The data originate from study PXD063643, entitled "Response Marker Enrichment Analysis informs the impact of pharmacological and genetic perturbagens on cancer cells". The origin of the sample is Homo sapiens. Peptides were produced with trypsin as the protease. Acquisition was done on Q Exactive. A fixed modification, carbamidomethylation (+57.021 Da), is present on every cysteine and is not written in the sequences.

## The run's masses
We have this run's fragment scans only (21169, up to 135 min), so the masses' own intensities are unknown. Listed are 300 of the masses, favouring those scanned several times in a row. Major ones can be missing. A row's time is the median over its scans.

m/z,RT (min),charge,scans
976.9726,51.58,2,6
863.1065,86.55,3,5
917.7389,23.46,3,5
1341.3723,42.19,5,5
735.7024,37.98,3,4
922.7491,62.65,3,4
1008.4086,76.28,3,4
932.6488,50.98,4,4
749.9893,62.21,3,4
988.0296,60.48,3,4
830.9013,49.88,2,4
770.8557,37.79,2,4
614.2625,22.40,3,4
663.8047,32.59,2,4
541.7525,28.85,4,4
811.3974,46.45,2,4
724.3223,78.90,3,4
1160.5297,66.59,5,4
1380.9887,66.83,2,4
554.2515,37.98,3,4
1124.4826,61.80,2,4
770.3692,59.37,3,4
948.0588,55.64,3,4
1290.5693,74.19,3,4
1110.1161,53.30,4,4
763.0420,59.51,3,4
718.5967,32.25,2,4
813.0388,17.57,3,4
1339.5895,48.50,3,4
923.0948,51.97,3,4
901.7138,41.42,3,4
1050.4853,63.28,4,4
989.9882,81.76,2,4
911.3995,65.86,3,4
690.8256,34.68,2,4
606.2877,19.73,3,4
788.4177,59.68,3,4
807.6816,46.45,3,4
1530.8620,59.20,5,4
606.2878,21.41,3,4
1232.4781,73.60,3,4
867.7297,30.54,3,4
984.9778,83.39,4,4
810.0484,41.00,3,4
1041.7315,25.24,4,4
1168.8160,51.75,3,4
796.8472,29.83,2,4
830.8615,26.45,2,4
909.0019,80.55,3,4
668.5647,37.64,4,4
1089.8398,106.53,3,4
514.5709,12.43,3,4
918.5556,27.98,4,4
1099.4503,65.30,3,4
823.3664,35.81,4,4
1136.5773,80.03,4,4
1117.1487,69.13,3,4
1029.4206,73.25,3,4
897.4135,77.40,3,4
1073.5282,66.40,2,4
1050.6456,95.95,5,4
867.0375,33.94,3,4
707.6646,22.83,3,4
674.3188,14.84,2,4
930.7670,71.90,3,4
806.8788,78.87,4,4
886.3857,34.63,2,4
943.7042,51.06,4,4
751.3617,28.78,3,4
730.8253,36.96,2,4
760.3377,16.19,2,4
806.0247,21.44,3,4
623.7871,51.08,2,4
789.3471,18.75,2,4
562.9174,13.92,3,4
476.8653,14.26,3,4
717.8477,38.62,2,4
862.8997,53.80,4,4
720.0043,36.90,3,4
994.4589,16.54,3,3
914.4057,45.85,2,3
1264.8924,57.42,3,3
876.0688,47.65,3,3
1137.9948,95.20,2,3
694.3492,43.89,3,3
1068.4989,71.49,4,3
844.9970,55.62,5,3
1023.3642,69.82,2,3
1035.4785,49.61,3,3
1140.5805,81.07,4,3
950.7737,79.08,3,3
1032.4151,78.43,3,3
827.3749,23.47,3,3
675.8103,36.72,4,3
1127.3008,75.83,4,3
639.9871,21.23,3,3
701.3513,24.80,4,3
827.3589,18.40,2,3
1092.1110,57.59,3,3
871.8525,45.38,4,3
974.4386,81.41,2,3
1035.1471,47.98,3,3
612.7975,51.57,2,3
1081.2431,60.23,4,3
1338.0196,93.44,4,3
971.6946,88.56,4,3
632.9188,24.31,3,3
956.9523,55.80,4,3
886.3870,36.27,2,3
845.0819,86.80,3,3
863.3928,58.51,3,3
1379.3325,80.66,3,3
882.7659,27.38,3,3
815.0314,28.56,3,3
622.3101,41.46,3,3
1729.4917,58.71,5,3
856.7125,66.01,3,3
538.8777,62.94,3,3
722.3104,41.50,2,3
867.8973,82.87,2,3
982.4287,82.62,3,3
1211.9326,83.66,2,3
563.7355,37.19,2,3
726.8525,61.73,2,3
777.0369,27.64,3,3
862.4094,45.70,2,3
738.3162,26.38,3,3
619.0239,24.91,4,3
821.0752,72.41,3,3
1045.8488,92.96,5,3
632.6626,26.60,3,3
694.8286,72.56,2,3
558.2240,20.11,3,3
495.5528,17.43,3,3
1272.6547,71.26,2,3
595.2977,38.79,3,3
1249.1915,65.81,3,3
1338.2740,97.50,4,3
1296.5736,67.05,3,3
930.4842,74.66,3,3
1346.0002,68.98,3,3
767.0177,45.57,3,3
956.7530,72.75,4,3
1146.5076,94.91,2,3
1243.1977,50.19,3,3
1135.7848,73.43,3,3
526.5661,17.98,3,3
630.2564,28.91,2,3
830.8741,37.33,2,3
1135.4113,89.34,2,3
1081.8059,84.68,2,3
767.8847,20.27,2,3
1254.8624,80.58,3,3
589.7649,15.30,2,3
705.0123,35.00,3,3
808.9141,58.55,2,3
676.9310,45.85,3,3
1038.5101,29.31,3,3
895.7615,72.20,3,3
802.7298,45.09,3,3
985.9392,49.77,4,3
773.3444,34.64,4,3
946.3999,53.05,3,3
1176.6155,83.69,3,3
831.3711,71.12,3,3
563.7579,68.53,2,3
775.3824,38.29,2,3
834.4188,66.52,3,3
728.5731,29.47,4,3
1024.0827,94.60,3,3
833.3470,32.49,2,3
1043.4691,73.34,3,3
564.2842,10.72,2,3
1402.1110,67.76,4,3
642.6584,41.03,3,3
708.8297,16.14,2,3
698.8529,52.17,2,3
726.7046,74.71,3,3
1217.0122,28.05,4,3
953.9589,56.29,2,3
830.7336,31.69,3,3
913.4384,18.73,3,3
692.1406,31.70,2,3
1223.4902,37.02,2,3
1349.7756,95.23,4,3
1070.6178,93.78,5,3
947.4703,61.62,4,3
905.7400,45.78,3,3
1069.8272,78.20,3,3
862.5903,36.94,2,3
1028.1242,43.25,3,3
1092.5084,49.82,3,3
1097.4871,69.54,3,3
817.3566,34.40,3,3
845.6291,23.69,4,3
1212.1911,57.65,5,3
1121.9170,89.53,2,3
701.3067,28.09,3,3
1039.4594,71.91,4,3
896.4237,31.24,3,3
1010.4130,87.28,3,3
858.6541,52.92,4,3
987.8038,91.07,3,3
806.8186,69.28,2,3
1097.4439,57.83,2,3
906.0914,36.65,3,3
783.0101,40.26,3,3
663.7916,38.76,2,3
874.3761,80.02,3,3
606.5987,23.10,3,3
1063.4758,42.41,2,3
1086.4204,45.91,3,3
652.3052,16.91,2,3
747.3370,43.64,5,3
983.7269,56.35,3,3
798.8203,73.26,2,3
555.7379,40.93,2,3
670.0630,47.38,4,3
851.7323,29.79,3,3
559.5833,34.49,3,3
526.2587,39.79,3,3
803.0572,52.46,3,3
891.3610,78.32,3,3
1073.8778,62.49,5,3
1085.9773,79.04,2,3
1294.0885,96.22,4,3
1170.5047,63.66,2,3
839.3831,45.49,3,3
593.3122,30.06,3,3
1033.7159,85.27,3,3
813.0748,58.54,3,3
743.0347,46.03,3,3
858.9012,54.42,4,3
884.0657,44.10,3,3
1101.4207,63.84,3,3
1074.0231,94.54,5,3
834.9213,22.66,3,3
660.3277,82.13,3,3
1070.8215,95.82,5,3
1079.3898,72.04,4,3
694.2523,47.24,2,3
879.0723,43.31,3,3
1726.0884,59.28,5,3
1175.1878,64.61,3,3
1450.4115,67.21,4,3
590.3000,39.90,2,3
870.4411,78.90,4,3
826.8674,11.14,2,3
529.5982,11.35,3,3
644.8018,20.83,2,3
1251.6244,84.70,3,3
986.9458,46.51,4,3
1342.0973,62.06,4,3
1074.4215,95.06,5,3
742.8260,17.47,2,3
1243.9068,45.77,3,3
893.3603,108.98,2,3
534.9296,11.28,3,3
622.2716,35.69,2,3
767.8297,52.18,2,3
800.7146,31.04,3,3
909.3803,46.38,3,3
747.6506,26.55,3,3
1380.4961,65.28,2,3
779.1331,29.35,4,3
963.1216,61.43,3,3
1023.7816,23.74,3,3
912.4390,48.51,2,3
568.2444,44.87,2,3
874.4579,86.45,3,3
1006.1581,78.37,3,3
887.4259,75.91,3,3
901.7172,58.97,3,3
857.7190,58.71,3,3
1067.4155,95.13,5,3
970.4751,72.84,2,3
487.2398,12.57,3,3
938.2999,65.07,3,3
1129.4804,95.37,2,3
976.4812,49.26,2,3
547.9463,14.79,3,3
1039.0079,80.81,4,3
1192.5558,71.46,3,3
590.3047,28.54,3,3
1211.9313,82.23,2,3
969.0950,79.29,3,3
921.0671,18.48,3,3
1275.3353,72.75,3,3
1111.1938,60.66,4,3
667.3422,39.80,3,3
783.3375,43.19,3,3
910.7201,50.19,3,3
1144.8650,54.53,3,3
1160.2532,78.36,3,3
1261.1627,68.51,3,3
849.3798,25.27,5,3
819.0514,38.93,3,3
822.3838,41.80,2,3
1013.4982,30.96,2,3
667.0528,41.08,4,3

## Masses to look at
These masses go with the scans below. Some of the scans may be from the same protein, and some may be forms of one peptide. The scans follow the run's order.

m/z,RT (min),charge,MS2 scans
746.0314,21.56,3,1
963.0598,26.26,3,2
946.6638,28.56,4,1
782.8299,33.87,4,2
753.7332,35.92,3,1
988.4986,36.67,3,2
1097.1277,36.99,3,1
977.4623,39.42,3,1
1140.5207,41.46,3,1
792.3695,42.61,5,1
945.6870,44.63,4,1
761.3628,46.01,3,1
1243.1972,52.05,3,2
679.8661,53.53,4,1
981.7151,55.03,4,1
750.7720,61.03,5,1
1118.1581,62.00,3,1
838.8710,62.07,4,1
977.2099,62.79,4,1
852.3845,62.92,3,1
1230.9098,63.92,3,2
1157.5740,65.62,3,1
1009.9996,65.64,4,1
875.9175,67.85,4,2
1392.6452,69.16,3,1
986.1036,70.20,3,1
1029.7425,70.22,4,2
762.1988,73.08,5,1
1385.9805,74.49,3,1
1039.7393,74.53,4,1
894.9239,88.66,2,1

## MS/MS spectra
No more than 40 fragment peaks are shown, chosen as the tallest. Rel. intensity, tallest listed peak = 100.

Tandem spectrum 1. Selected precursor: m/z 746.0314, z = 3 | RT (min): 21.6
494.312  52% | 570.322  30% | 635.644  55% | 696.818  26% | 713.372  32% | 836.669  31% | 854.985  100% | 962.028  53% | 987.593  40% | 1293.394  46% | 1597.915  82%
Suggested sequence: SESGS[Phospho]PSAGGHSKPPHSPLVLK (confidence 0.35) or S[Phospho]ESGSPSAGGHSKPPHSPLVLK (confidence 0.15) or SES[Phospho]GSPSAGGHSKPPHSPLVLK (confidence 0.10)
From: Myc proto-oncogene protein (MYC, P01106), if the peptide is right
Peak assignments (first sequence):
| m/z | ion |
|---|---|
| 494.31 | y9^2+ |
| 713.37 | p-98^3+ |
| 854.99 | y17^2+ |
| 987.59 | y9 |

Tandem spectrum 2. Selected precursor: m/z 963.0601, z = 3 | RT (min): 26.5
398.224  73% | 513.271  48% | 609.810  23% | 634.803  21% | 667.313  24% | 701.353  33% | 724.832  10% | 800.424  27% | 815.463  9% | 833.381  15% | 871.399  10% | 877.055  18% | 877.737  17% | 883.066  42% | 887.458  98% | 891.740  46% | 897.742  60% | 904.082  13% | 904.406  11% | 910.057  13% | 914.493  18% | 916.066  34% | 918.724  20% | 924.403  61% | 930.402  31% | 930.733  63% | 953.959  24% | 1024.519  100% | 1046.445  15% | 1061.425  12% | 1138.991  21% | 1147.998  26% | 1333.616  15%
Suggested sequence: RATS[Phospho]PSSS[Phospho]VSGDFDDGHHSVSTPGPSR (confidence 0.15) or RATS[Phospho]PSSSVS[Phospho]GDFDDGHHSVSTPGPSR (confidence 0.15) or RATS[Phospho]PS[Phospho]SSVSGDFDDGHHSVSTPGPSR (confidence 0.10) or RATS[Phospho]PSS[Phospho]SVSGDFDDGHHSVSTPGPSR (confidence 0.10)
From: Protein polybromo-1 (PBRM1, Q86U86), if the peptide is right
Peak assignments (first sequence):
| m/z | ion |
|---|---|
| 513.27 | y5 |
| 609.81 | y12^2+ |
| 667.31 | y13^2+ |
| 701.35 | y7 |
| 724.83 | y14^2+ |
| 800.42 | y8 |
| 887.46 | y9 |
| 930.40 | p-98^3+ |
| 930.73 | p-98^3+ isotope |
| 1024.52 | y10 |
| 1333.62 | y13 |

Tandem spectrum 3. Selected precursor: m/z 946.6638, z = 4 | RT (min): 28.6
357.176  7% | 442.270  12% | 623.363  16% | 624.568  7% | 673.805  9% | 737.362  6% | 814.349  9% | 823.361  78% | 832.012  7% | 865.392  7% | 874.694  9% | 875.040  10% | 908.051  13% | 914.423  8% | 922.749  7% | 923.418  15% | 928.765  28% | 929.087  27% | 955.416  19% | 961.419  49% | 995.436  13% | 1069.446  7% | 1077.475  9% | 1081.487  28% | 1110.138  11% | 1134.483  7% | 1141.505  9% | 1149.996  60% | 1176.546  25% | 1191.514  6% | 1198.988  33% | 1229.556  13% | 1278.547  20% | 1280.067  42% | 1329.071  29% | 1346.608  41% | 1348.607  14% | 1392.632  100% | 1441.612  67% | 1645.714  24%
Suggested sequence: VGVEASEETPQTSSSSARPGT[Phospho]PSDHQSQEASQFER (confidence 0.35) or VGVEASEETPQTSSS[Phospho]SARPGTPSDHQSQEASQFER (confidence 0.20) or VGVEASEETPQTSSSS[Phospho]ARPGTPSDHQSQEASQFER (confidence 0.20) or VGVEASEETPQTSS[Phospho]SSARPGTPSDHQSQEASQFER (confidence 0.05)
From: GRB10-interacting GYF protein 2 (GIGYF2, Q6Y7W6)
Peak assignments (first sequence):
| m/z | ion |
|---|---|
| 357.18 | int GVEA |
| 673.81 | y11^2+ |
| 737.36 | y6 |
| 814.35 | y14-18^2+ |
| 823.36 | y14^2+ |
| 961.42 | y26^3+ |
| 1081.49 | y9 |
| 1110.14 | y30^3+ |
| 1191.51 | y21^2+ |
| 1229.56 | y23-98^2+ |
| 1278.55 | y23^2+ |
| 1280.07 | y24-98^2+ |
| 1329.07 | y24^2+ |
| 1346.61 | y11 |
| 1392.63 | y26-98^2+ |
| 1441.61 | y26^2+ |
| 1645.71 | y14 |

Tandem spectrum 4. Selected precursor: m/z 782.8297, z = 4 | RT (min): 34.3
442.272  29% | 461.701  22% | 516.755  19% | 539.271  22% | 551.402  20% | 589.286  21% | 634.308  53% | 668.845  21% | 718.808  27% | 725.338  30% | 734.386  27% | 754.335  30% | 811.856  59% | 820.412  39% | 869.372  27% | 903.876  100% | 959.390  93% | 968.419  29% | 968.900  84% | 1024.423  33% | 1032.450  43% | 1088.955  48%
Suggested sequence: KVVDYSQFQES[Phospho]DDADEDYGRDSGPPTK (confidence 0.75) or KVVDY[Phospho]SQFQESDDADEDYGRDSGPPTK (confidence 0.10) or KVVDYS[Phospho]QFQESDDADEDYGRDSGPPTK (confidence 0.05)
From: Nuclear ubiquitous casein and cyclin-dependent kinase substrate 1 (NUCKS1, Q9H1E3)
Peak assignments (first sequence):
| m/z | ion |
|---|---|
| 442.27 | b4 |
| 539.27 | y10^2+ |
| 718.81 | y13^2+ |
| 754.34 | y14^2+ |
| 811.86 | y15^2+ |
| 820.41 | b7 |
| 869.37 | y16^2+ |
| 903.88 | y17-98^2+ |

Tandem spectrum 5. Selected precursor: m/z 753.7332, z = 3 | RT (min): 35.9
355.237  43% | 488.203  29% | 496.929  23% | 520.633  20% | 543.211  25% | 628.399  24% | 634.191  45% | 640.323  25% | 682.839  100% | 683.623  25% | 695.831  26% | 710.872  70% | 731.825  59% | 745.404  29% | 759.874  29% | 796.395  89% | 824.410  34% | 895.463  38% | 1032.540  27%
Suggested sequence: QLLLQQQQQQQVSGLKS[Phospho]PK (confidence 0.55) or QLLLQQQQQQQVS[Phospho]GLKSPK (confidence 0.05)
From: Forkhead box protein P1 (FOXP1, Q9H334), if the peptide is right
Peak assignments (first sequence):
| m/z | ion |
|---|---|
| 355.24 | b3 |
| 640.32 | y11^2+ |
| 695.83 | y12-17^2+ |
| 759.87 | y13-17^2+ |
| 796.40 | y7 |
| 895.46 | y8 |

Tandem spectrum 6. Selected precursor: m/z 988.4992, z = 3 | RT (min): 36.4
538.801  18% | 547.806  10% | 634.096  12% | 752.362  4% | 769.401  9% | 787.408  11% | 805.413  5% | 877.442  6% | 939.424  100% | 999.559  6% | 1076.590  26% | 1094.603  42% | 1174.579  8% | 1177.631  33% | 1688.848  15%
Suggested sequence: VSKPSQLQAHTPASQQT[Phospho]PPLPPYASPR (confidence 0.40) or VSKPSQLQAHTPAS[Phospho]QQTPPLPPYASPR (confidence 0.15) or VSKPSQLQAHT[Phospho]PASQQTPPLPPYASPR (confidence 0.05)
From: Paired amphipathic helix protein Sin3a (SIN3A, Q96ST3), if the peptide is right
Peak assignments (first sequence):
| m/z | ion |
|---|---|
| 538.80 | b10^2+ |
| 547.81 | y10^2+ |
| 769.40 | y7-18 |
| 787.41 | y7 |
| 1076.59 | b10 |
| 1094.60 | y10 |
| 1177.63 | b11 |
| 1688.85 | b16 |

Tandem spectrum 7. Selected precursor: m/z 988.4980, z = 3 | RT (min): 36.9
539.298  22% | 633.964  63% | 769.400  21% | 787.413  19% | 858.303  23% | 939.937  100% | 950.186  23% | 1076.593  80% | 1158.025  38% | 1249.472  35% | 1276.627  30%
Suggested sequence: VSKPSQLQAHTPASQQTPPLPPYAS[Phospho]PR (confidence 0.20) or VSKPSQLQAHT[Phospho]PASQQTPPLPPYASPR (confidence 0.15) or VSKPSQLQAHTPASQQT[Phospho]PPLPPYASPR (confidence 0.15)
From: Paired amphipathic helix protein Sin3a (SIN3A, Q96ST3), if the peptide is right
Peak assignments (first sequence):
| m/z | ion |
|---|---|
| 769.40 | y7-98 |
| 1076.59 | b10 |
| 1276.63 | y23^2+ |

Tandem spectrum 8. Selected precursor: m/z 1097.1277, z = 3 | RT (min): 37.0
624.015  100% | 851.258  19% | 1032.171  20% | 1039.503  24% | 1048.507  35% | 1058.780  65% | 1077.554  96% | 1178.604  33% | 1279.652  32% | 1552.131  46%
Suggested sequence: WTEGQSNHSTGY[Phospho]ESDNHTTPILCGAQYR (confidence 0.15) or WTEGQSNHSTGYES[Phospho]DNHTTPILCGAQYR (confidence 0.10) or WTEGQSNHS[Phospho]TGYESDNHTTPILCGAQYR (confidence 0.10) or WTEGQS[Phospho]NHSTGYESDNHTTPILCGAQYR (confidence 0.10)
From: Wilms tumor protein (WT1, P19544), if the peptide is right
Peak assignments (first sequence):
| m/z | ion |
|---|---|
| 1077.55 | y9 |
| 1178.60 | y10 |
| 1279.65 | y11 |
| 1552.13 | y27^2+ |

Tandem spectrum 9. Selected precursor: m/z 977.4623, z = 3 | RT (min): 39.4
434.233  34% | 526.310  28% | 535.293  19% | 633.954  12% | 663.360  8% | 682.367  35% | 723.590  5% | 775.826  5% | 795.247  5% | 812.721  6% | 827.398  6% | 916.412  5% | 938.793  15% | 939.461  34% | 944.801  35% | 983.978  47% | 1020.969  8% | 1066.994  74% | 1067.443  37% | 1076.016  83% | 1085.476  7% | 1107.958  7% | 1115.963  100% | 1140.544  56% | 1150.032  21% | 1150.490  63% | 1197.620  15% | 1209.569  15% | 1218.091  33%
Suggested sequence: GNLLHFPSS[Phospho]QGEEEKEKLEGDHTIR (confidence 0.70) or GNLLHFPS[Phospho]SQGEEEKEKLEGDHTIR (confidence 0.20)
From: TP53-binding protein 1 (TP53BP1, Q12888)
Peak assignments (first sequence):
| m/z | ion |
|---|---|
| 526.31 | y4 |
| 535.29 | b5 |
| 663.36 | y11^2+ |
| 682.37 | b6 |
| 827.40 | y7 |
| 944.80 | p-98^3+ |
| 983.98 | y17-98^2+ |
| 1076.02 | y19-98^2+ |
| 1197.62 | y10 |
| 1218.09 | y21-98^2+ |

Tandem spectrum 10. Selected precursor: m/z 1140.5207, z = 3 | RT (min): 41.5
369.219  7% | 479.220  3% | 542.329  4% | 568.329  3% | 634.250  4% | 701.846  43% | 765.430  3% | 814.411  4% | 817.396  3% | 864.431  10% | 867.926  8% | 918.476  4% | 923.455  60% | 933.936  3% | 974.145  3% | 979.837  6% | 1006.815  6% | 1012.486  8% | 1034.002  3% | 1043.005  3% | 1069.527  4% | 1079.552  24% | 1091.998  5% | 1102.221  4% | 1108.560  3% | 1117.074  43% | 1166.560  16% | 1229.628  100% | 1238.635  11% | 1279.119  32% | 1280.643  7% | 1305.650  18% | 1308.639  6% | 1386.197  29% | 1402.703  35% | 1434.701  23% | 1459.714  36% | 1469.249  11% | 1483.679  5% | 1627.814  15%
Suggested sequence: GTEPS[Phospho]PGGTPQPSRPVS[Phospho]PAGPPEGVPEEAQPPR (confidence 0.55) or GT[Phospho]EPSPGGTPQPSRPVS[Phospho]PAGPPEGVPEEAQPPR (confidence 0.15) or GTEPS[Phospho]PGGTPQPS[Phospho]RPVSPAGPPEGVPEEAQPPR (confidence 0.10)
From: B-cell CLL/lymphoma 7 protein family member C (BCL7C, Q8WUZ0)
Peak assignments (first sequence):
| m/z | ion |
|---|---|
| 369.22 | y3 |
| 568.33 | y5 |
| 701.85 | y13^2+ |
| 814.41 | y16^2+ |
| 923.46 | y8 |
| 1079.55 | y10 |
| 1117.07 | y22-98^2+ |
| 1229.63 | y24-98^2+ |
| 1305.65 | y12 |
| 1308.64 | y26-98^2+ |
| 1402.70 | y13 |
| 1434.70 | y28^2+ |
| 1459.71 | y14 |
| 1627.81 | y16 |

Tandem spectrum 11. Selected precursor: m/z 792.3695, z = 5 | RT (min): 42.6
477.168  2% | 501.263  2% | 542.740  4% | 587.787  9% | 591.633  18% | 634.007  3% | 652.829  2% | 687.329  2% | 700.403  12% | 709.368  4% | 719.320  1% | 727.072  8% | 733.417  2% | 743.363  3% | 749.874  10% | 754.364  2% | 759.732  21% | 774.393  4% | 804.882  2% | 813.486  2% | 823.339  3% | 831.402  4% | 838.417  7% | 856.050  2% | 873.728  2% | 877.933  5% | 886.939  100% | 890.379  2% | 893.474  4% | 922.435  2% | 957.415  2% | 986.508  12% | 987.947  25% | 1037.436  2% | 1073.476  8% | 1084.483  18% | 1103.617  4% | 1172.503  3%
Suggested sequence: VVKPESNDKETEAAYES[Phospho]DIPEELCGHHLPQQSLK (confidence 0.75) or VVKPESNDKETEAAY[Phospho]ESDIPEELCGHHLPQQSLK (confidence 0.05) or VVKPES[Phospho]NDKETEAAYESDIPEELCGHHLPQQSLK (confidence 0.05)
From: DIS3-like exonuclease 2 (DIS3L2, Q8IYB7)
Peak assignments (first sequence):
| m/z | ion |
|---|---|
| 591.63 | y15^3+ |
| 652.83 | y11^2+ |
| 700.40 | y6 |
| 709.37 | y12^2+ |
| 749.87 | b14^2+ |
| 813.49 | y7 |
| 831.40 | b15^2+ |
| 838.42 | y14^2+ |
| 877.93 | y15-18^2+ |
| 886.94 | y15^2+ |
| 987.95 | b18-98^2+ |
| 1084.48 | y18^2+ |

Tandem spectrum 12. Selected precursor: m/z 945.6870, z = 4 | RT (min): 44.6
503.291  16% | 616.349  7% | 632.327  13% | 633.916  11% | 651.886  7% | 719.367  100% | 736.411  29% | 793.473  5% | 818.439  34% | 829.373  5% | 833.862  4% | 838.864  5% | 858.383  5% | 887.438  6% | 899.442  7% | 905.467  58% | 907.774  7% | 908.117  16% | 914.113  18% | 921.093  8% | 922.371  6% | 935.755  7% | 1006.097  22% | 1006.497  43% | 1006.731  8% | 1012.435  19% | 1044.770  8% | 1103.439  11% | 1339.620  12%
Suggested sequence: KTQQLHPVLQKPS[Phospho]VFGNDSDDDDETSVSESLQR (confidence 0.25) or KTQQLHPVLQKPSVFGNDS[Phospho]DDDDETSVSESLQR (confidence 0.20) or KTQQLHPVLQKPSVFGNDSDDDDET[Phospho]SVSESLQR (confidence 0.10)
From: Nuclear speckle splicing regulatory protein 1 (NSRP1, Q9H0G5), if the peptide is right
Peak assignments (first sequence):
| m/z | ion |
|---|---|
| 503.29 | y4 |
| 632.33 | y5 |
| 719.37 | y6 |
| 736.41 | b6 |
| 818.44 | y7 |
| 905.47 | y8 |
| 1006.50 | y9 |

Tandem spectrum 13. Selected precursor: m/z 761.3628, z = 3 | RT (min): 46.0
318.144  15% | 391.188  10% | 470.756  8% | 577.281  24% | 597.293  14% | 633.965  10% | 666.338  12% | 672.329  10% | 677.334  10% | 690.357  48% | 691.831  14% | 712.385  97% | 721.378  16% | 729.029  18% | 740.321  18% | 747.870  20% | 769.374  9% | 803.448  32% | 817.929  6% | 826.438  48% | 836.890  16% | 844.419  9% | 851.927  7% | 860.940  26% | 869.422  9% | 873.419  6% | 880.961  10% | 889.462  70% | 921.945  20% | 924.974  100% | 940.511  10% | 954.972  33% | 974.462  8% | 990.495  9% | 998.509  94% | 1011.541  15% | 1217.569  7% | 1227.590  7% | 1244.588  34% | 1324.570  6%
Suggested sequence: STFAGS[Phospho]PERESIHILSVDEK (confidence 0.99)
From: CWF19-like protein 2 (CWF19L2, Q2TBE0)
Peak assignments:
| m/z | ion |
|---|---|
| 318.14 | b3-18 |
| 391.19 | y3 |
| 470.76 | y8^2+ |
| 577.28 | y5 |
| 690.36 | y6 |
| 740.32 | b13^2+ |
| 747.87 | b14-98^2+ |
| 803.45 | y7 |
| 817.93 | y14-17^2+ |
| 826.44 | y14^2+ |
| 860.94 | y15-98^2+ |
| 889.46 | y16-98^2+ |
| 924.97 | y17-98^2+ |
| 940.51 | y8 |
| 954.97 | b18-98^2+ |
| 998.51 | y18-98^2+ |
| 1244.59 | b12-98 |
| 1324.57 | b12-18 |

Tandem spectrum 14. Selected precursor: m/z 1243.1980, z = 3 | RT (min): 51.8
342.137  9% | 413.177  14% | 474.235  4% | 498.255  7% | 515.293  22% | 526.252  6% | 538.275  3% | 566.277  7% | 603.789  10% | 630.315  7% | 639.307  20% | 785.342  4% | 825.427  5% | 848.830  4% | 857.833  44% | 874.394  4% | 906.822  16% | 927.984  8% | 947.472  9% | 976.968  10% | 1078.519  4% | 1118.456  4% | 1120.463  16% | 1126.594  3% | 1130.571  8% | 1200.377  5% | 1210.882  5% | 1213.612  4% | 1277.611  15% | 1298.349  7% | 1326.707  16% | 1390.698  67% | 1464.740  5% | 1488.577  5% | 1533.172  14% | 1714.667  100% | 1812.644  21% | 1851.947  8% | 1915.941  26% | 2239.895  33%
Suggested sequence: M[Oxidation]LPHAPGVQMQAIPEDAIPEES[Phospho]GDEDEDDPDKR (confidence 0.90)
From: Histone deacetylase 1 (HDAC1, Q13547)
Peak assignments:
| m/z | ion |
|---|---|
| 474.24 | b9^2+ |
| 515.29 | y4 |
| 526.25 | int PEDAI |
| 566.28 | b5 |
| 603.79 | b11^2+ |
| 630.32 | y5 |
| 639.31 | b12^2+ |
| 857.83 | y15-98^2+ |
| 874.39 | y7 |
| 906.82 | y15^2+ |
| 947.47 | b9 |
| 1078.52 | b10 |
| 1118.46 | y9 |
| 1120.46 | y20-98^2+ |
| 1213.61 | b12-64 |
| 1277.61 | b12 |
| 1390.70 | b13 |
| 1488.58 | y13-98 |
| 1714.67 | y15-98 |
| 1812.64 | y15 |
| 1851.95 | b18-64 |
| 1915.94 | b18 |
| 2239.90 | y20-98 |

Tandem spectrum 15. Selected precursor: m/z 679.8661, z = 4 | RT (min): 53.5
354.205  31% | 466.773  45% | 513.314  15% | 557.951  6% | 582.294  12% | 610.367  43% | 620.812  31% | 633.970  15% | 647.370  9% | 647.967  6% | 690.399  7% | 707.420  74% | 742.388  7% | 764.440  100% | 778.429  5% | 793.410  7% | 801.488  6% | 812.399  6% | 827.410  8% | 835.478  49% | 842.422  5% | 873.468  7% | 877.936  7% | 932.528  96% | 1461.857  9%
Suggested sequence: SKS[Phospho]PPKVPIVIQDDSLPAGPPPQIR (confidence 0.55) or S[Phospho]KSPPKVPIVIQDDSLPAGPPPQIR (confidence 0.30)
From: SUZ RNA-binding domain-containing (SZRD1, Q7Z422)
Peak assignments (first sequence):
| m/z | ion |
|---|---|
| 466.77 | y9^2+ |
| 513.31 | y4 |
| 557.95 | b15^3+ |
| 610.37 | y5 |
| 690.40 | y6-17 |
| 707.42 | y6 |
| 764.44 | y7 |
| 827.41 | b15-18^2+ |
| 835.48 | y8 |
| 932.53 | y9 |

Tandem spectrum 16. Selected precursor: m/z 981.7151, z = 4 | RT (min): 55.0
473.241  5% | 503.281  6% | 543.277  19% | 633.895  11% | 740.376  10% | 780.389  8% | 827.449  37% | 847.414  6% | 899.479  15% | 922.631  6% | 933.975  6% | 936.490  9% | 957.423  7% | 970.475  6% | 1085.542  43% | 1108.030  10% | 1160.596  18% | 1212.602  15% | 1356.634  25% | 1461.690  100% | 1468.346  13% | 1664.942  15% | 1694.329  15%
Suggested sequence: LDHINFPVFEPSTPDPAPAKNESS[Phospho]PAPPDSDADKLK (confidence 0.35) or LDHINFPVFEPSTPDPAPAKNES[Phospho]SPAPPDSDADKLK (confidence 0.10) or LDHINFPVFEPST[Phospho]PDPAPAKNESSPAPPDSDADKLK (confidence 0.10)
From: Nonsense-mediated mRNA decay factor SMG8 (SMG8, Q8ND04), if the peptide is right
Peak assignments (first sequence):
| m/z | ion |
|---|---|
| 473.24 | int PVFE |
| 543.28 | y10^2+ |
| 740.38 | b6 |
| 936.49 | b8 |
| 970.48 | y9-18 |
| 1085.54 | y10 |
| 1108.03 | y21^2+ |
| 1212.60 | b10 |
| 1356.63 | y26^2+ |

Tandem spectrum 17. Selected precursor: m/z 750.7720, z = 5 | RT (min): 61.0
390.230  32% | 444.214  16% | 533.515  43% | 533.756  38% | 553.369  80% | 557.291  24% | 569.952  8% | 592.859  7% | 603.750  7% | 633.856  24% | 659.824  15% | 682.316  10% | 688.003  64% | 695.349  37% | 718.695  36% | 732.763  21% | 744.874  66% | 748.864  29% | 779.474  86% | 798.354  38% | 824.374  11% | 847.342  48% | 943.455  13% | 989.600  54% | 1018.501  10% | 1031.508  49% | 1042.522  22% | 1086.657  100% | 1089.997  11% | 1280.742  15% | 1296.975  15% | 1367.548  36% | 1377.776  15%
Suggested sequence: KPSKYPLCSADAAVSTT[Phospho]PPGS[Phospho]PPPPPPLPEPPVLK (confidence 0.35) or KPSKYPLCSADAAVST[Phospho]TPPGS[Phospho]PPPPPPLPEPPVLK (confidence 0.10) or KPSKYPLCSADAAVS[Phospho]TTPPGS[Phospho]PPPPPPLPEPPVLK (confidence 0.05) or KPSKYPLCSADAAVST[Phospho]T[Phospho]PPGSPPPPPPLPEPPVLK (confidence 0.05)
From: Death-inducer obliterator 1 (DIDO1, Q9BTC0), if the peptide is right
Peak assignments (first sequence):
| m/z | ion |
|---|---|
| 390.23 | y7^2+ |
| 553.37 | y5 |
| 659.82 | b12^2+ |
| 695.35 | b13^2+ |
| 744.87 | b14^2+ |
| 779.47 | y7 |
| 989.60 | y9 |
| 1086.66 | y10 |
| 1280.74 | y12 |

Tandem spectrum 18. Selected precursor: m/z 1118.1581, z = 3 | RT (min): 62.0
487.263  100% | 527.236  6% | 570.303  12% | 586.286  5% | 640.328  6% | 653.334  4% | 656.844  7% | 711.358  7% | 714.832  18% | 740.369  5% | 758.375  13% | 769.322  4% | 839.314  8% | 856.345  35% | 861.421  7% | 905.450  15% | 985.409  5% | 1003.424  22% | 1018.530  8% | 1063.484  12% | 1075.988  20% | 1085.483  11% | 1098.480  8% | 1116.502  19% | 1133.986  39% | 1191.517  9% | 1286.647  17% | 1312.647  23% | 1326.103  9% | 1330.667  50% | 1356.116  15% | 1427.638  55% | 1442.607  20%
Suggested sequence: T[Phospho]VAISDAAQLPHDYCTTPGGTLFSTT[Phospho]PGGTR (confidence 0.25) or TVAIS[Phospho]DAAQLPHDYCTTPGGTLFSTT[Phospho]PGGTR (confidence 0.25) or TVAISDAAQLPHDYCTT[Phospho]PGGTLFSTT[Phospho]PGGTR (confidence 0.15) or TVAISDAAQLPHDY[Phospho]CTTPGGTLFSTT[Phospho]PGGTR (confidence 0.15)
From: Eukaryotic translation initiation factor 4E-binding protein 2 (EIF4EBP2, Q13542), if the peptide is right
Peak assignments (first sequence):
| m/z | ion |
|---|---|
| 487.26 | y5 |
| 570.30 | y6-98 |
| 640.33 | b7-98 |
| 711.36 | b8-98 |
| 714.83 | y14^2+ |
| 758.38 | y8-98 |
| 769.32 | y7 |
| 839.31 | y8-17 |
| 856.35 | y8 |
| 905.45 | y9-98 |
| 985.41 | y9-18 |
| 1003.42 | y9 |
| 1018.53 | y10-98 |
| 1085.48 | p-98^3+ |
| 1098.48 | y10-18 |
| 1116.50 | y10 |
| 1330.67 | y14-98 |

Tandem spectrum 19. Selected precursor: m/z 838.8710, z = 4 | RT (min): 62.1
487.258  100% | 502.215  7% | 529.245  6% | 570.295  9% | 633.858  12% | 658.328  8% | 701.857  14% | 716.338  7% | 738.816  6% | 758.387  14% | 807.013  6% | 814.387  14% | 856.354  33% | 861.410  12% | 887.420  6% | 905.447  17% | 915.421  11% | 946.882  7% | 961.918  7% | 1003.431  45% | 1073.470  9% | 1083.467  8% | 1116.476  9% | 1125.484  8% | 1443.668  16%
Suggested sequence: TVAISDAAQLPHDYCTT[Phospho]PGGTLFSTT[Phospho]PGGTR (confidence 0.20) or TVAISDAAQLPHDY[Phospho]CTTPGGTLFSTT[Phospho]PGGTR (confidence 0.10) or TVAIS[Phospho]DAAQLPHDYCTTPGGTLFSTT[Phospho]PGGTR (confidence 0.05) or T[Phospho]VAISDAAQLPHDYCTTPGGTLFSTT[Phospho]PGGTR (confidence 0.05)
From: Eukaryotic translation initiation factor 4E-binding protein 2 (EIF4EBP2, Q13542), if the peptide is right
Peak assignments (first sequence):
| m/z | ion |
|---|---|
| 487.26 | y5 |
| 502.22 | y9^2+ |
| 570.30 | y6-98 |
| 658.33 | b7 |
| 758.39 | y8-98 |
| 814.39 | p-98^4+ |
| 856.35 | y8 |
| 905.45 | y9-98 |
| 1003.43 | y9 |

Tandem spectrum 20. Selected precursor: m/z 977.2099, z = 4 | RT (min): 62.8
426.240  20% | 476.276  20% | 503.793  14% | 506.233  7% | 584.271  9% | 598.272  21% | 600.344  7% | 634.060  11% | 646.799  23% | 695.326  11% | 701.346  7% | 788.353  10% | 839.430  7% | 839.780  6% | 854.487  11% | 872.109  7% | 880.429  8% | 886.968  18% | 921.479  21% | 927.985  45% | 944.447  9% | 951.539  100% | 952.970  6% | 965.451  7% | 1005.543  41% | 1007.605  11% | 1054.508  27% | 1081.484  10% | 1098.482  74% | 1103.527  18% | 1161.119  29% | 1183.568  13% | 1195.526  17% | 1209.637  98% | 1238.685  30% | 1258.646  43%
Suggested sequence: SDNSDIRPSGS[Phospho]PPPPTLPAS[Phospho]PSNHVSSLPPFIAPPGR (confidence 0.50) or SDNSDIRPS[Phospho]GSPPPPTLPAS[Phospho]PSNHVSSLPPFIAPPGR (confidence 0.20) or S[Phospho]DNSDIRPSGSPPPPTLPAS[Phospho]PSNHVSSLPPFIAPPGR (confidence 0.10)
From: Histone-lysine N-methyltransferase 2C (KMT2C, Q8NEZ4), if the peptide is right
Peak assignments (first sequence):
| m/z | ion |
|---|---|
| 426.24 | y4 |
| 476.28 | y9^2+ |
| 506.23 | b10-18^2+ |
| 598.27 | b12-98^2+ |
| 646.80 | b13-98^2+ |
| 695.33 | b14-98^2+ |
| 788.35 | b7 |
| 839.43 | y24^3+ |
| 854.49 | y8 |
| 886.97 | y17^2+ |
| 921.48 | y18-98^2+ |
| 951.54 | y9 |
| 1005.54 | y20-98^2+ |
| 1054.51 | y20^2+ |
| 1098.48 | b11-98 |
| 1161.12 | y23-98^2+ |
| 1195.53 | b12-98 |
| 1209.64 | y24-98^2+ |
| 1238.69 | y12 |
| 1258.65 | y24^2+ |

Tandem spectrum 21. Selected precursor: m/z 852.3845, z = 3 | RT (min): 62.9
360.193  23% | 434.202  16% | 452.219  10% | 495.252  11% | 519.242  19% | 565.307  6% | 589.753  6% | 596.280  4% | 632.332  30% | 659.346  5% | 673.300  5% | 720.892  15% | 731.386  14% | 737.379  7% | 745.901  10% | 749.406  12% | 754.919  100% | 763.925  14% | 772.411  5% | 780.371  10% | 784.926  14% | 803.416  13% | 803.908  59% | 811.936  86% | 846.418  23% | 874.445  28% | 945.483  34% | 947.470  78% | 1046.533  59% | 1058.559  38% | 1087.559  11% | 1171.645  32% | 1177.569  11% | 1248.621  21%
Suggested sequence: M[Oxidation]VIQGPSS[Phospho]PQGEAMVTDVLEDQK (confidence 0.65) or M[Oxidation]VIQGPS[Phospho]SPQGEAMVTDVLEDQK (confidence 0.20)
From: TP53-binding protein 1 (TP53BP1, Q12888)
Peak assignments (first sequence):
| m/z | ion |
|---|---|
| 360.19 | b3 |
| 519.24 | y4 |
| 632.33 | y5 |
| 731.39 | y6 |
| 846.42 | y7 |
| 947.47 | y8 |
| 1046.53 | y9 |
| 1177.57 | y10 |
| 1248.62 | y11 |

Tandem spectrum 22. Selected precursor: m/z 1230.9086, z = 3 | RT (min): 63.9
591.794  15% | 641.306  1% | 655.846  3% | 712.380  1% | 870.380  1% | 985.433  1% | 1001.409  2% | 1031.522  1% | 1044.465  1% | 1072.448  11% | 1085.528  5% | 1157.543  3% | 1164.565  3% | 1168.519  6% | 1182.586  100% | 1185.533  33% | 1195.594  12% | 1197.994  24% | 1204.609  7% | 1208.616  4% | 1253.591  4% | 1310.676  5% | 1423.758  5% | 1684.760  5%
Suggested sequence: HNLFEDNMALPSESVSS[Phospho]LTDLKPPTGSNQASPAR (confidence 0.40) or HNLFEDNMALPSESVS[Phospho]SLTDLKPPTGSNQASPAR (confidence 0.25) or HNLFEDNMALPSESVSSLT[Phospho]DLKPPTGSNQASPAR (confidence 0.10) or HNLFEDNMALPSES[Phospho]VSSLTDLKPPTGSNQASPAR (confidence 0.05)
From: Protein Niban 1 (NIBAN1, Q9BZQ8)
Peak assignments (first sequence):
| m/z | ion |
|---|---|
| 591.79 | y12^2+ |
| 641.31 | b5 |
| 655.85 | y13^2+ |
| 712.38 | y14^2+ |
| 870.38 | b7 |
| 1001.41 | b8 |
| 1072.45 | b9 |
| 1085.53 | y11 |
| 1157.54 | a10 |
| 1164.57 | y12-18 |
| 1168.52 | b10-17 |
| 1182.59 | y12 |
| 1185.53 | b10 |
| 1204.61 | y24-98^2+ |
| 1253.59 | y24^2+ |
| 1310.68 | y13 |
| 1423.76 | y14 |
| 1684.76 | b15 |

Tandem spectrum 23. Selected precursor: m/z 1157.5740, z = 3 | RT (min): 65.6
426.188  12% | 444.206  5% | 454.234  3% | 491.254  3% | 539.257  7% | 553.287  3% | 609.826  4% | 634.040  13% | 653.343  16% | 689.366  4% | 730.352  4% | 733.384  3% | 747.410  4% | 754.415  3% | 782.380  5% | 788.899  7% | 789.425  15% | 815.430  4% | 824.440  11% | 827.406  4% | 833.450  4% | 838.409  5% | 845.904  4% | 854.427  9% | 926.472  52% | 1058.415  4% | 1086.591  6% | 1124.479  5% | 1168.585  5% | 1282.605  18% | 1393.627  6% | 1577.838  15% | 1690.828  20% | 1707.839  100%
Suggested sequence: S[Phospho]PPVQPHTPVTISLGTAPSLQNNQPVEFNHAI (confidence 0.40) or SPPVQPHTPVTIS[Phospho]LGTAPSLQNNQPVEFNHAI (confidence 0.20) or SPPVQPHT[Phospho]PVTISLGTAPSLQNNQPVEFNHAI (confidence 0.20) or SPPVQPHTPVT[Phospho]ISLGTAPSLQNNQPVEFNHAI (confidence 0.10)
From: Paired amphipathic helix protein Sin3a (SIN3A, Q96ST3)
Peak assignments (first sequence):
| m/z | ion |
|---|---|
| 454.23 | y4 |
| 491.25 | b5-98 |
| 730.35 | y6 |
| 747.41 | b15-98^2+ |
| 833.45 | b17-98^2+ |
| 838.41 | b16-17^2+ |
| 845.90 | y15-17^2+ |
| 854.43 | y15^2+ |
| 926.47 | y8 |
| 1168.59 | y10 |
| 1282.61 | y11 |
| 1393.63 | y12-17 |
| 1690.83 | y15-17 |
| 1707.84 | y15 |

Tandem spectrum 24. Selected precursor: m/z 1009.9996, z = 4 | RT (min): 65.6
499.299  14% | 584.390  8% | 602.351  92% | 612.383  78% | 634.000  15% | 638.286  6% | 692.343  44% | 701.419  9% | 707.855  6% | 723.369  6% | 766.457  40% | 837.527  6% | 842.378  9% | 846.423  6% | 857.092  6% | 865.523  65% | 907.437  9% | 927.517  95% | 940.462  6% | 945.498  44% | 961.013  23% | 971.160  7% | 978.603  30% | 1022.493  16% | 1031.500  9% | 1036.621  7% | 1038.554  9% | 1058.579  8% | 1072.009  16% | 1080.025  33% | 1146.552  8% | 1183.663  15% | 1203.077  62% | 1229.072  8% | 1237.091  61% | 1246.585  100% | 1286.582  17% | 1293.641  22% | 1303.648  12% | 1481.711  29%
Suggested sequence: RASAILPGVLGSETLSNEVFQES[Phospho]EEEKQPEVPSSLAK via the M+1 peak (confidence 0.70) or RASAILPGVLGSETLS[Phospho]NEVFQESEEEKQPEVPSSLAK via the M+1 peak (confidence 0.15)
From: Protein Niban 1 (NIBAN1, Q9BZQ8)
Peak assignments (first sequence):
| m/z | ion |
|---|---|
| 499.30 | b5 |
| 584.39 | a6 |
| 602.35 | y6 |
| 612.38 | b6 |
| 701.42 | y7 |
| 766.46 | b8 |
| 837.53 | a9 |
| 865.52 | b9 |
| 927.52 | y9 |
| 978.60 | b10 |
| 1022.49 | y18-98^2+ |
| 1038.55 | y10-17 |
| 1183.66 | y11 |
| 1237.09 | y22-98^2+ |
| 1293.64 | y23-98^2+ |

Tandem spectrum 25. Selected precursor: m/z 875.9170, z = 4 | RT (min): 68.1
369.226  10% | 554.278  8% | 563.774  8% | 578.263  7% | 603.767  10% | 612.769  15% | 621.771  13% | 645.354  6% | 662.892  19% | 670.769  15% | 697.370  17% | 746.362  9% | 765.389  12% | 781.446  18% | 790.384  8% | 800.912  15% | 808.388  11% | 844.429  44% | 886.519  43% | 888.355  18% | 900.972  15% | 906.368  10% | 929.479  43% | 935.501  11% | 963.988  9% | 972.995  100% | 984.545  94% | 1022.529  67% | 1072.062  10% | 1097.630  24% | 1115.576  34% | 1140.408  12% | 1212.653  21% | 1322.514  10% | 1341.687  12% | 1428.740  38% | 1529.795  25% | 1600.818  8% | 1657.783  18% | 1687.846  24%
Suggested sequence: EVS[Phospho]SRPST[Phospho]PGLSVVSGISATSEDIPNKIEDLR (confidence 0.25) or EVSS[Phospho]RPST[Phospho]PGLSVVSGISATSEDIPNKIEDLR (confidence 0.20) or EVSSRPS[Phospho]T[Phospho]PGLSVVSGISATSEDIPNKIEDLR (confidence 0.20) or EVS[Phospho]SRPS[Phospho]TPGLSVVSGISATSEDIPNKIEDLR (confidence 0.10)
From: GTPase-activating protein and VPS9 domain-containing protein 1 (GAPVD1, Q14C86), if the peptide is right
Peak assignments (first sequence):
| m/z | ion |
|---|---|
| 645.35 | y5 |
| 670.77 | b12-18^2+ |
| 765.39 | y13^2+ |
| 800.91 | y14^2+ |
| 844.43 | y15^2+ |
| 900.97 | y16^2+ |
| 906.37 | b8-98 |
| 929.48 | y17^2+ |
| 963.99 | y18-18^2+ |
| 973.00 | y18^2+ |
| 984.55 | y8 |
| 1022.53 | y19^2+ |
| 1072.06 | y20^2+ |
| 1097.63 | y9 |
| 1115.58 | y21^2+ |
| 1140.41 | b10-18 |
| 1212.65 | y10 |
| 1341.69 | y11 |
| 1428.74 | y12 |
| 1529.80 | y13 |
| 1600.82 | y14 |
| 1687.85 | y15 |

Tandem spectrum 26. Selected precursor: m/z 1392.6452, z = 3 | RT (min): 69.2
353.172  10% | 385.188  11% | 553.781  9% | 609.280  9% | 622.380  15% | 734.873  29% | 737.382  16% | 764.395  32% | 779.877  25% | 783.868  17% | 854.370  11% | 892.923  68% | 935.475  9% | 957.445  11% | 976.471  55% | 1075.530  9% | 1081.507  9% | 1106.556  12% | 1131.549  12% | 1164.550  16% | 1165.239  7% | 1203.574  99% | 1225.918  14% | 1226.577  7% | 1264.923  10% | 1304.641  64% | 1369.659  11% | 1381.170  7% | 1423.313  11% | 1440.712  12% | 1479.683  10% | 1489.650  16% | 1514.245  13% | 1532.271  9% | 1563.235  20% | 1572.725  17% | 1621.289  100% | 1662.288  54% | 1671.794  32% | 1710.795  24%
Suggested sequence: LAEAPSPAPTPSPT[Phospho]PVEDLGPQTSTSPGRLS[Phospho]PDFAEELR via the M+1 peak (confidence 0.15) or LAEAPSPAPTPS[Phospho]PTPVEDLGPQTSTSPGRLS[Phospho]PDFAEELR via the M+1 peak (confidence 0.15) or LAEAPSPAPTPSPTPVEDLGPQTSTS[Phospho]PGRLS[Phospho]PDFAEELR via the M+1 peak (confidence 0.15)
From: a variant or close relative of Protein scribble homolog (SCRIB, Q14160), if the peptide is right
Peak assignments (first sequence):
| m/z | ion |
|---|---|
| 734.87 | y13-98^2+ |
| 737.38 | b8 |
| 764.40 | y6 |
| 783.87 | y13^2+ |
| 935.48 | b10 |
| 976.47 | y8 |
| 1479.68 | y27-98^2+ |

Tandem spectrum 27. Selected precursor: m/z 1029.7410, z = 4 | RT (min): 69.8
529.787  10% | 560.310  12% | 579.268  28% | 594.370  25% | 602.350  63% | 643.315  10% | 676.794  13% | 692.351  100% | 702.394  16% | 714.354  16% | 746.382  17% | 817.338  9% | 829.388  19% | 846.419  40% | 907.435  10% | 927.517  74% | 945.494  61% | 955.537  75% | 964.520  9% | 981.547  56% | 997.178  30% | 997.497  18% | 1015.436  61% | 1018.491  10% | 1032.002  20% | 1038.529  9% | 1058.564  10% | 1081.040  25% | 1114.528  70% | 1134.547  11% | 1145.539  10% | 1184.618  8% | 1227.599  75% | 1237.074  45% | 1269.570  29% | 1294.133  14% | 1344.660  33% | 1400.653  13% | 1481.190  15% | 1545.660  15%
Suggested sequence: RAS[Phospho]AILPGVLGS[Phospho]ETLSNEVFQESEEEKQPEVPSSLAK (confidence 0.45) or RAS[Phospho]AILPGVLGSETLS[Phospho]NEVFQESEEEKQPEVPSSLAK (confidence 0.25) or RAS[Phospho]AILPGVLGSET[Phospho]LSNEVFQESEEEKQPEVPSSLAK (confidence 0.15) or RAS[Phospho]AILPGVLGSETLSNEVFQES[Phospho]EEEKQPEVPSSLAK (confidence 0.05)
From: Protein Niban 1 (NIBAN1, Q9BZQ8)
Peak assignments (first sequence):
| m/z | ion |
|---|---|
| 529.79 | b10^2+ |
| 579.27 | b5 |
| 594.37 | b6-98 |
| 602.35 | y6 |
| 692.35 | b6 |
| 829.39 | b8-17 |
| 846.42 | b8 |
| 927.52 | y9 |
| 945.49 | b9 |
| 1038.53 | y10-17 |
| 1058.56 | b10 |
| 1081.04 | y19^2+ |
| 1145.54 | y20^2+ |
| 1184.62 | b12-98 |
| 1237.07 | y22-18^2+ |
| 1294.13 | y23-17^2+ |
| 1344.66 | y24-17^2+ |

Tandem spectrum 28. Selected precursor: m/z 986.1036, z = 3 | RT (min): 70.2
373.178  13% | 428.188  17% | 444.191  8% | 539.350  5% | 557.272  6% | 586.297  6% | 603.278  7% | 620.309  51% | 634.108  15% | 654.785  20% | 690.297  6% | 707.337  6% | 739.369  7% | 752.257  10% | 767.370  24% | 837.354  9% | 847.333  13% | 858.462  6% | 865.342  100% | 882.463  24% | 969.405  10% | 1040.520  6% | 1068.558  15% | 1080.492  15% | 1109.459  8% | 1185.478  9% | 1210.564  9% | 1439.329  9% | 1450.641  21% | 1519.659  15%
Suggested sequence: RSDS[Phospho]PEIPFQAAAGPSDGLDASSPGNSFV (confidence 0.70) or RS[Phospho]DSPEIPFQAAAGPSDGLDASSPGNSFV (confidence 0.15)
From: TP53-binding protein 1 (TP53BP1, Q12888)
Peak assignments (first sequence):
| m/z | ion |
|---|---|
| 428.19 | b4-98 |
| 586.30 | int PFQAAA |
| 603.28 | y6-17 |
| 620.31 | y6 |
| 654.79 | b11^2+ |
| 690.30 | b12^2+ |
| 707.34 | y7 |
| 752.26 | b6 |
| 767.37 | b7-98 |
| 837.35 | b16-18^2+ |
| 847.33 | b7-18 |
| 865.34 | b7 |
| 1109.46 | b9 |
| 1210.56 | b11-98 |
| 1450.64 | b13 |

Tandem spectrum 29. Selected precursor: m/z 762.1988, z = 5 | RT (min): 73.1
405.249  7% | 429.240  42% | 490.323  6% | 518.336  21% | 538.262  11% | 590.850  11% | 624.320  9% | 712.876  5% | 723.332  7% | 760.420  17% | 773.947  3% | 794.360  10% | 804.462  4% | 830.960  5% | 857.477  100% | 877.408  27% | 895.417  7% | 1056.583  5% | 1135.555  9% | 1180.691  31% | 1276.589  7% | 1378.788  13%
Suggested sequence: AS[Phospho]PATQPPPLLPPSATGPDATVGGPAPTPLLPPSATASVK (confidence 0.35) or ASPAT[Phospho]QPPPLLPPSATGPDATVGGPAPTPLLPPSATASVK (confidence 0.10) or ASPATQPPPLLPPS[Phospho]ATGPDATVGGPAPTPLLPPSATASVK (confidence 0.05)
From: KH domain-containing, RNA-binding, signal transduction-associated protein 1 (KHDRBS1, Q07666), if the peptide is right
Peak assignments (first sequence):
| m/z | ion |
|---|---|
| 405.25 | int PPPL |
| 429.24 | y9^2+ |
| 518.34 | int PPPLL |
| 538.26 | b6-98 |
| 590.85 | y12^2+ |
| 760.42 | y8 |
| 773.95 | y16^2+ |
| 830.96 | y18^2+ |
| 857.48 | y9 |
| 1135.56 | b11-18 |
| 1180.69 | y12 |
| 1378.79 | y14 |

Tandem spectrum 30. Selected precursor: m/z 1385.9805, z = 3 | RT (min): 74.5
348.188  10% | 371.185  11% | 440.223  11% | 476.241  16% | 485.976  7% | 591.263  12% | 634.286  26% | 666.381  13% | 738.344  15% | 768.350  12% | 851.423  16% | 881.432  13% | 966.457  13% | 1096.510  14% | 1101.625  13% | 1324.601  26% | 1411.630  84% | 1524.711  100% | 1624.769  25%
Suggested sequence: EQLSAQELMESGLQIQKS[Phospho]PEPEVLSTQEDLFDQSNK (confidence 0.65) or EQLSAQELMES[Phospho]GLQIQKSPEPEVLSTQEDLFDQSNK (confidence 0.15) or EQLS[Phospho]AQELMESGLQIQKSPEPEVLSTQEDLFDQSNK (confidence 0.10)
From: TP53-binding protein 1 (TP53BP1, Q12888)
Peak assignments (first sequence):
| m/z | ion |
|---|---|
| 348.19 | y3 |
| 476.24 | y4 |
| 591.26 | y5 |
| 738.34 | y6 |
| 768.35 | b7-18 |
| 851.42 | y7 |
| 881.43 | b8-18 |
| 966.46 | y8 |
| 1324.60 | y11 |
| 1411.63 | y12 |
| 1524.71 | y13 |

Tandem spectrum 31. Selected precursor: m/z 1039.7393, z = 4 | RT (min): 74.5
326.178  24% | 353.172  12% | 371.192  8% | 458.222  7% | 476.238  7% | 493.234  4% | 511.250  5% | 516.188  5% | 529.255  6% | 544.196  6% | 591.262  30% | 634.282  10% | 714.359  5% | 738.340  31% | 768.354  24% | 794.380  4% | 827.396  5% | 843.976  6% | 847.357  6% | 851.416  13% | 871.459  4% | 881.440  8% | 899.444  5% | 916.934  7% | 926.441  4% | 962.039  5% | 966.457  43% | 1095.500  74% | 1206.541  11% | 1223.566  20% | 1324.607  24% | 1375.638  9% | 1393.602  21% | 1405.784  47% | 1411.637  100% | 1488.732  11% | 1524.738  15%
Suggested sequence: EQLSAQELMESGLQIQKS[Phospho]PEPEVLSTQEDLFDQSNK (confidence 0.75) or EQLSAQELMES[Phospho]GLQIQKSPEPEVLSTQEDLFDQSNK (confidence 0.15)
From: TP53-binding protein 1 (TP53BP1, Q12888)
Peak assignments (first sequence):
| m/z | ion |
|---|---|
| 371.19 | b3 |
| 458.22 | b4 |
| 476.24 | y4 |
| 511.25 | b5-18 |
| 529.26 | b5 |
| 591.26 | y5 |
| 738.34 | y6 |
| 768.35 | b7-18 |
| 851.42 | y7 |
| 881.44 | b8-18 |
| 899.44 | b8 |
| 916.93 | y16-17^2+ |
| 966.46 | y8 |
| 1095.50 | y9 |
| 1206.54 | y10-17 |
| 1223.57 | y10 |
| 1324.61 | y11 |
| 1393.60 | y12-18 |
| 1411.64 | y12 |
| 1524.74 | y13 |

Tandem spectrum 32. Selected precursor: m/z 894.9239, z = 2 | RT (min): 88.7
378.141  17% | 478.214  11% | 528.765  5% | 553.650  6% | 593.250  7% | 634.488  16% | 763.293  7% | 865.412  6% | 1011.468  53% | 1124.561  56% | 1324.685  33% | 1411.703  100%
Suggested sequence: S[Phospho]PLSSILFSALDSDTR (confidence 0.90)
From: KAT8 regulatory NSL complex subunit 1 (KANSL1, Q7Z3B3)
Peak assignments:
| m/z | ion |
|---|---|
| 378.14 | b3 |
| 593.25 | y5 |
| 1011.47 | y9 |
| 1124.56 | y10 |
| 1324.69 | y12 |
| 1411.70 | y13 |

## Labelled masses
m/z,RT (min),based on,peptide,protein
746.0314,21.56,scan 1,SESGS[Phospho]PSAGGHSKPPHSPLVLK (only a guess),"MYC, if the peptide is right"
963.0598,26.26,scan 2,RATS[Phospho]PSSS[Phospho]VSGDFDDGHHSVSTPGPSR (only a guess),"PBRM1, if the peptide is right"
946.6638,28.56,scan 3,VGVEASEETPQTSSSSARPGT[Phospho]PSDHQSQEASQFER (site uncertain),GIGYF2
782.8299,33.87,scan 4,KVVDYSQFQES[Phospho]DDADEDYGRDSGPPTK (site uncertain),NUCKS1
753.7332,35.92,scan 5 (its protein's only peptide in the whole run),QLLLQQQQQQQVSGLKS[Phospho]PK (uncertain),"FOXP1, if the peptide is right (rests on one peptide)"
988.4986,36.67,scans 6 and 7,VSKPSQLQAHTPASQQT[Phospho]PPLPPYASPR (only a guess),"SIN3A, if the peptide is right"
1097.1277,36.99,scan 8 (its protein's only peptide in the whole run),WTEGQSNHSTGY[Phospho]ESDNHTTPILCGAQYR (only a guess),"WT1, if the peptide is right (rests on one peptide)"
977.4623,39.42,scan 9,GNLLHFPSS[Phospho]QGEEEKEKLEGDHTIR (site uncertain),TP53BP1
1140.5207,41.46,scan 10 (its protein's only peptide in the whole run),GTEPS[Phospho]PGGTPQPSRPVS[Phospho]PAGPPEGVPEEAQPPR (site uncertain),BCL7C (rests on one peptide)
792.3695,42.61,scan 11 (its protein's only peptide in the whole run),VVKPESNDKETEAAYES[Phospho]DIPEELCGHHLPQQSLK (site uncertain),DIS3L2 (rests on one peptide)
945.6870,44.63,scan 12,KTQQLHPVLQKPS[Phospho]VFGNDSDDDDETSVSESLQR (only a guess),"NSRP1, if the peptide is right"
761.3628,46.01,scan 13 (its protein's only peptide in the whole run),STFAGS[Phospho]PERESIHILSVDEK,CWF19L2 (rests on one peptide)
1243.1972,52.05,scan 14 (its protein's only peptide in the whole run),M[Oxidation]LPHAPGVQMQAIPEDAIPEES[Phospho]GDEDEDDPDKR,HDAC1 (rests on one peptide)
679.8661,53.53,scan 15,SKS[Phospho]PPKVPIVIQDDSLPAGPPPQIR (site uncertain),SZRD1
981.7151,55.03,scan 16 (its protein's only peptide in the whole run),LDHINFPVFEPSTPDPAPAKNESS[Phospho]PAPPDSDADKLK (only a guess),"SMG8, if the peptide is right (rests on one peptide)"
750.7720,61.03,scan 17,KPSKYPLCSADAAVSTT[Phospho]PPGS[Phospho]PPPPPPLPEPPVLK (only a guess),"DIDO1, if the peptide is right"
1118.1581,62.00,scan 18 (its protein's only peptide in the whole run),T[Phospho]VAISDAAQLPHDYCTTPGGTLFSTT[Phospho]PGGTR (only a guess),"EIF4EBP2, if the peptide is right (rests on one peptide)"
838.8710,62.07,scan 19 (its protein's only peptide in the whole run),TVAISDAAQLPHDYCTT[Phospho]PGGTLFSTT[Phospho]PGGTR (only a guess),"EIF4EBP2, if the peptide is right (rests on one peptide)"
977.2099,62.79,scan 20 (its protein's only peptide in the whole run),SDNSDIRPSGS[Phospho]PPPPTLPAS[Phospho]PSNHVSSLPPFIAPPGR (uncertain),"KMT2C, if the peptide is right (rests on one peptide)"
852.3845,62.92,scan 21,M[Oxidation]VIQGPSS[Phospho]PQGEAMVTDVLEDQK (site uncertain),TP53BP1
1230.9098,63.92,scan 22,HNLFEDNMALPSESVSS[Phospho]LTDLKPPTGSNQASPAR (site uncertain),NIBAN1
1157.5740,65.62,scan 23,S[Phospho]PPVQPHTPVTISLGTAPSLQNNQPVEFNHAI (site uncertain),SIN3A
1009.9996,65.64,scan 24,RASAILPGVLGSETLSNEVFQES[Phospho]EEEKQPEVPSSLAK via the M+1 peak (site uncertain),NIBAN1
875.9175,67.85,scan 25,EVS[Phospho]SRPST[Phospho]PGLSVVSGISATSEDIPNKIEDLR (only a guess),"GAPVD1, if the peptide is right"
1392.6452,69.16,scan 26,LAEAPSPAPTPSPT[Phospho]PVEDLGPQTSTSPGRLS[Phospho]PDFAEELR via the M+1 peak (only a guess),"a variant or close relative of SCRIB, if the peptide is right"
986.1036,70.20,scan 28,RSDS[Phospho]PEIPFQAAAGPSDGLDASSPGNSFV (site uncertain),TP53BP1
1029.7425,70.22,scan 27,RAS[Phospho]AILPGVLGS[Phospho]ETLSNEVFQESEEEKQPEVPSSLAK (site uncertain),NIBAN1
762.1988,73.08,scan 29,AS[Phospho]PATQPPPLLPPSATGPDATVGGPAPTPLLPPSATASVK (only a guess),"KHDRBS1, if the peptide is right"
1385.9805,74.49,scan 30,EQLSAQELMESGLQIQKS[Phospho]PEPEVLSTQEDLFDQSNK (site uncertain),TP53BP1
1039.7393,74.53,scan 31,EQLSAQELMESGLQIQKS[Phospho]PEPEVLSTQEDLFDQSNK (site uncertain),TP53BP1
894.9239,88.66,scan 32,S[Phospho]PLSSILFSALDSDTR,KANSL1

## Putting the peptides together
- Scans 9, 21, 28, 30 and 31: 4 peptides of TP53-binding protein 1 (TP53BP1, Q12888). These scans cover residues 277-312, 1060-1084, 1107-1129 and 1459-1487 of its 1972 residues.
- Scans 22, 24 and 27: 2 peptides of Protein Niban 1 (NIBAN1, Q9BZQ8). These scans cover residues 566-636 of its 928 residues.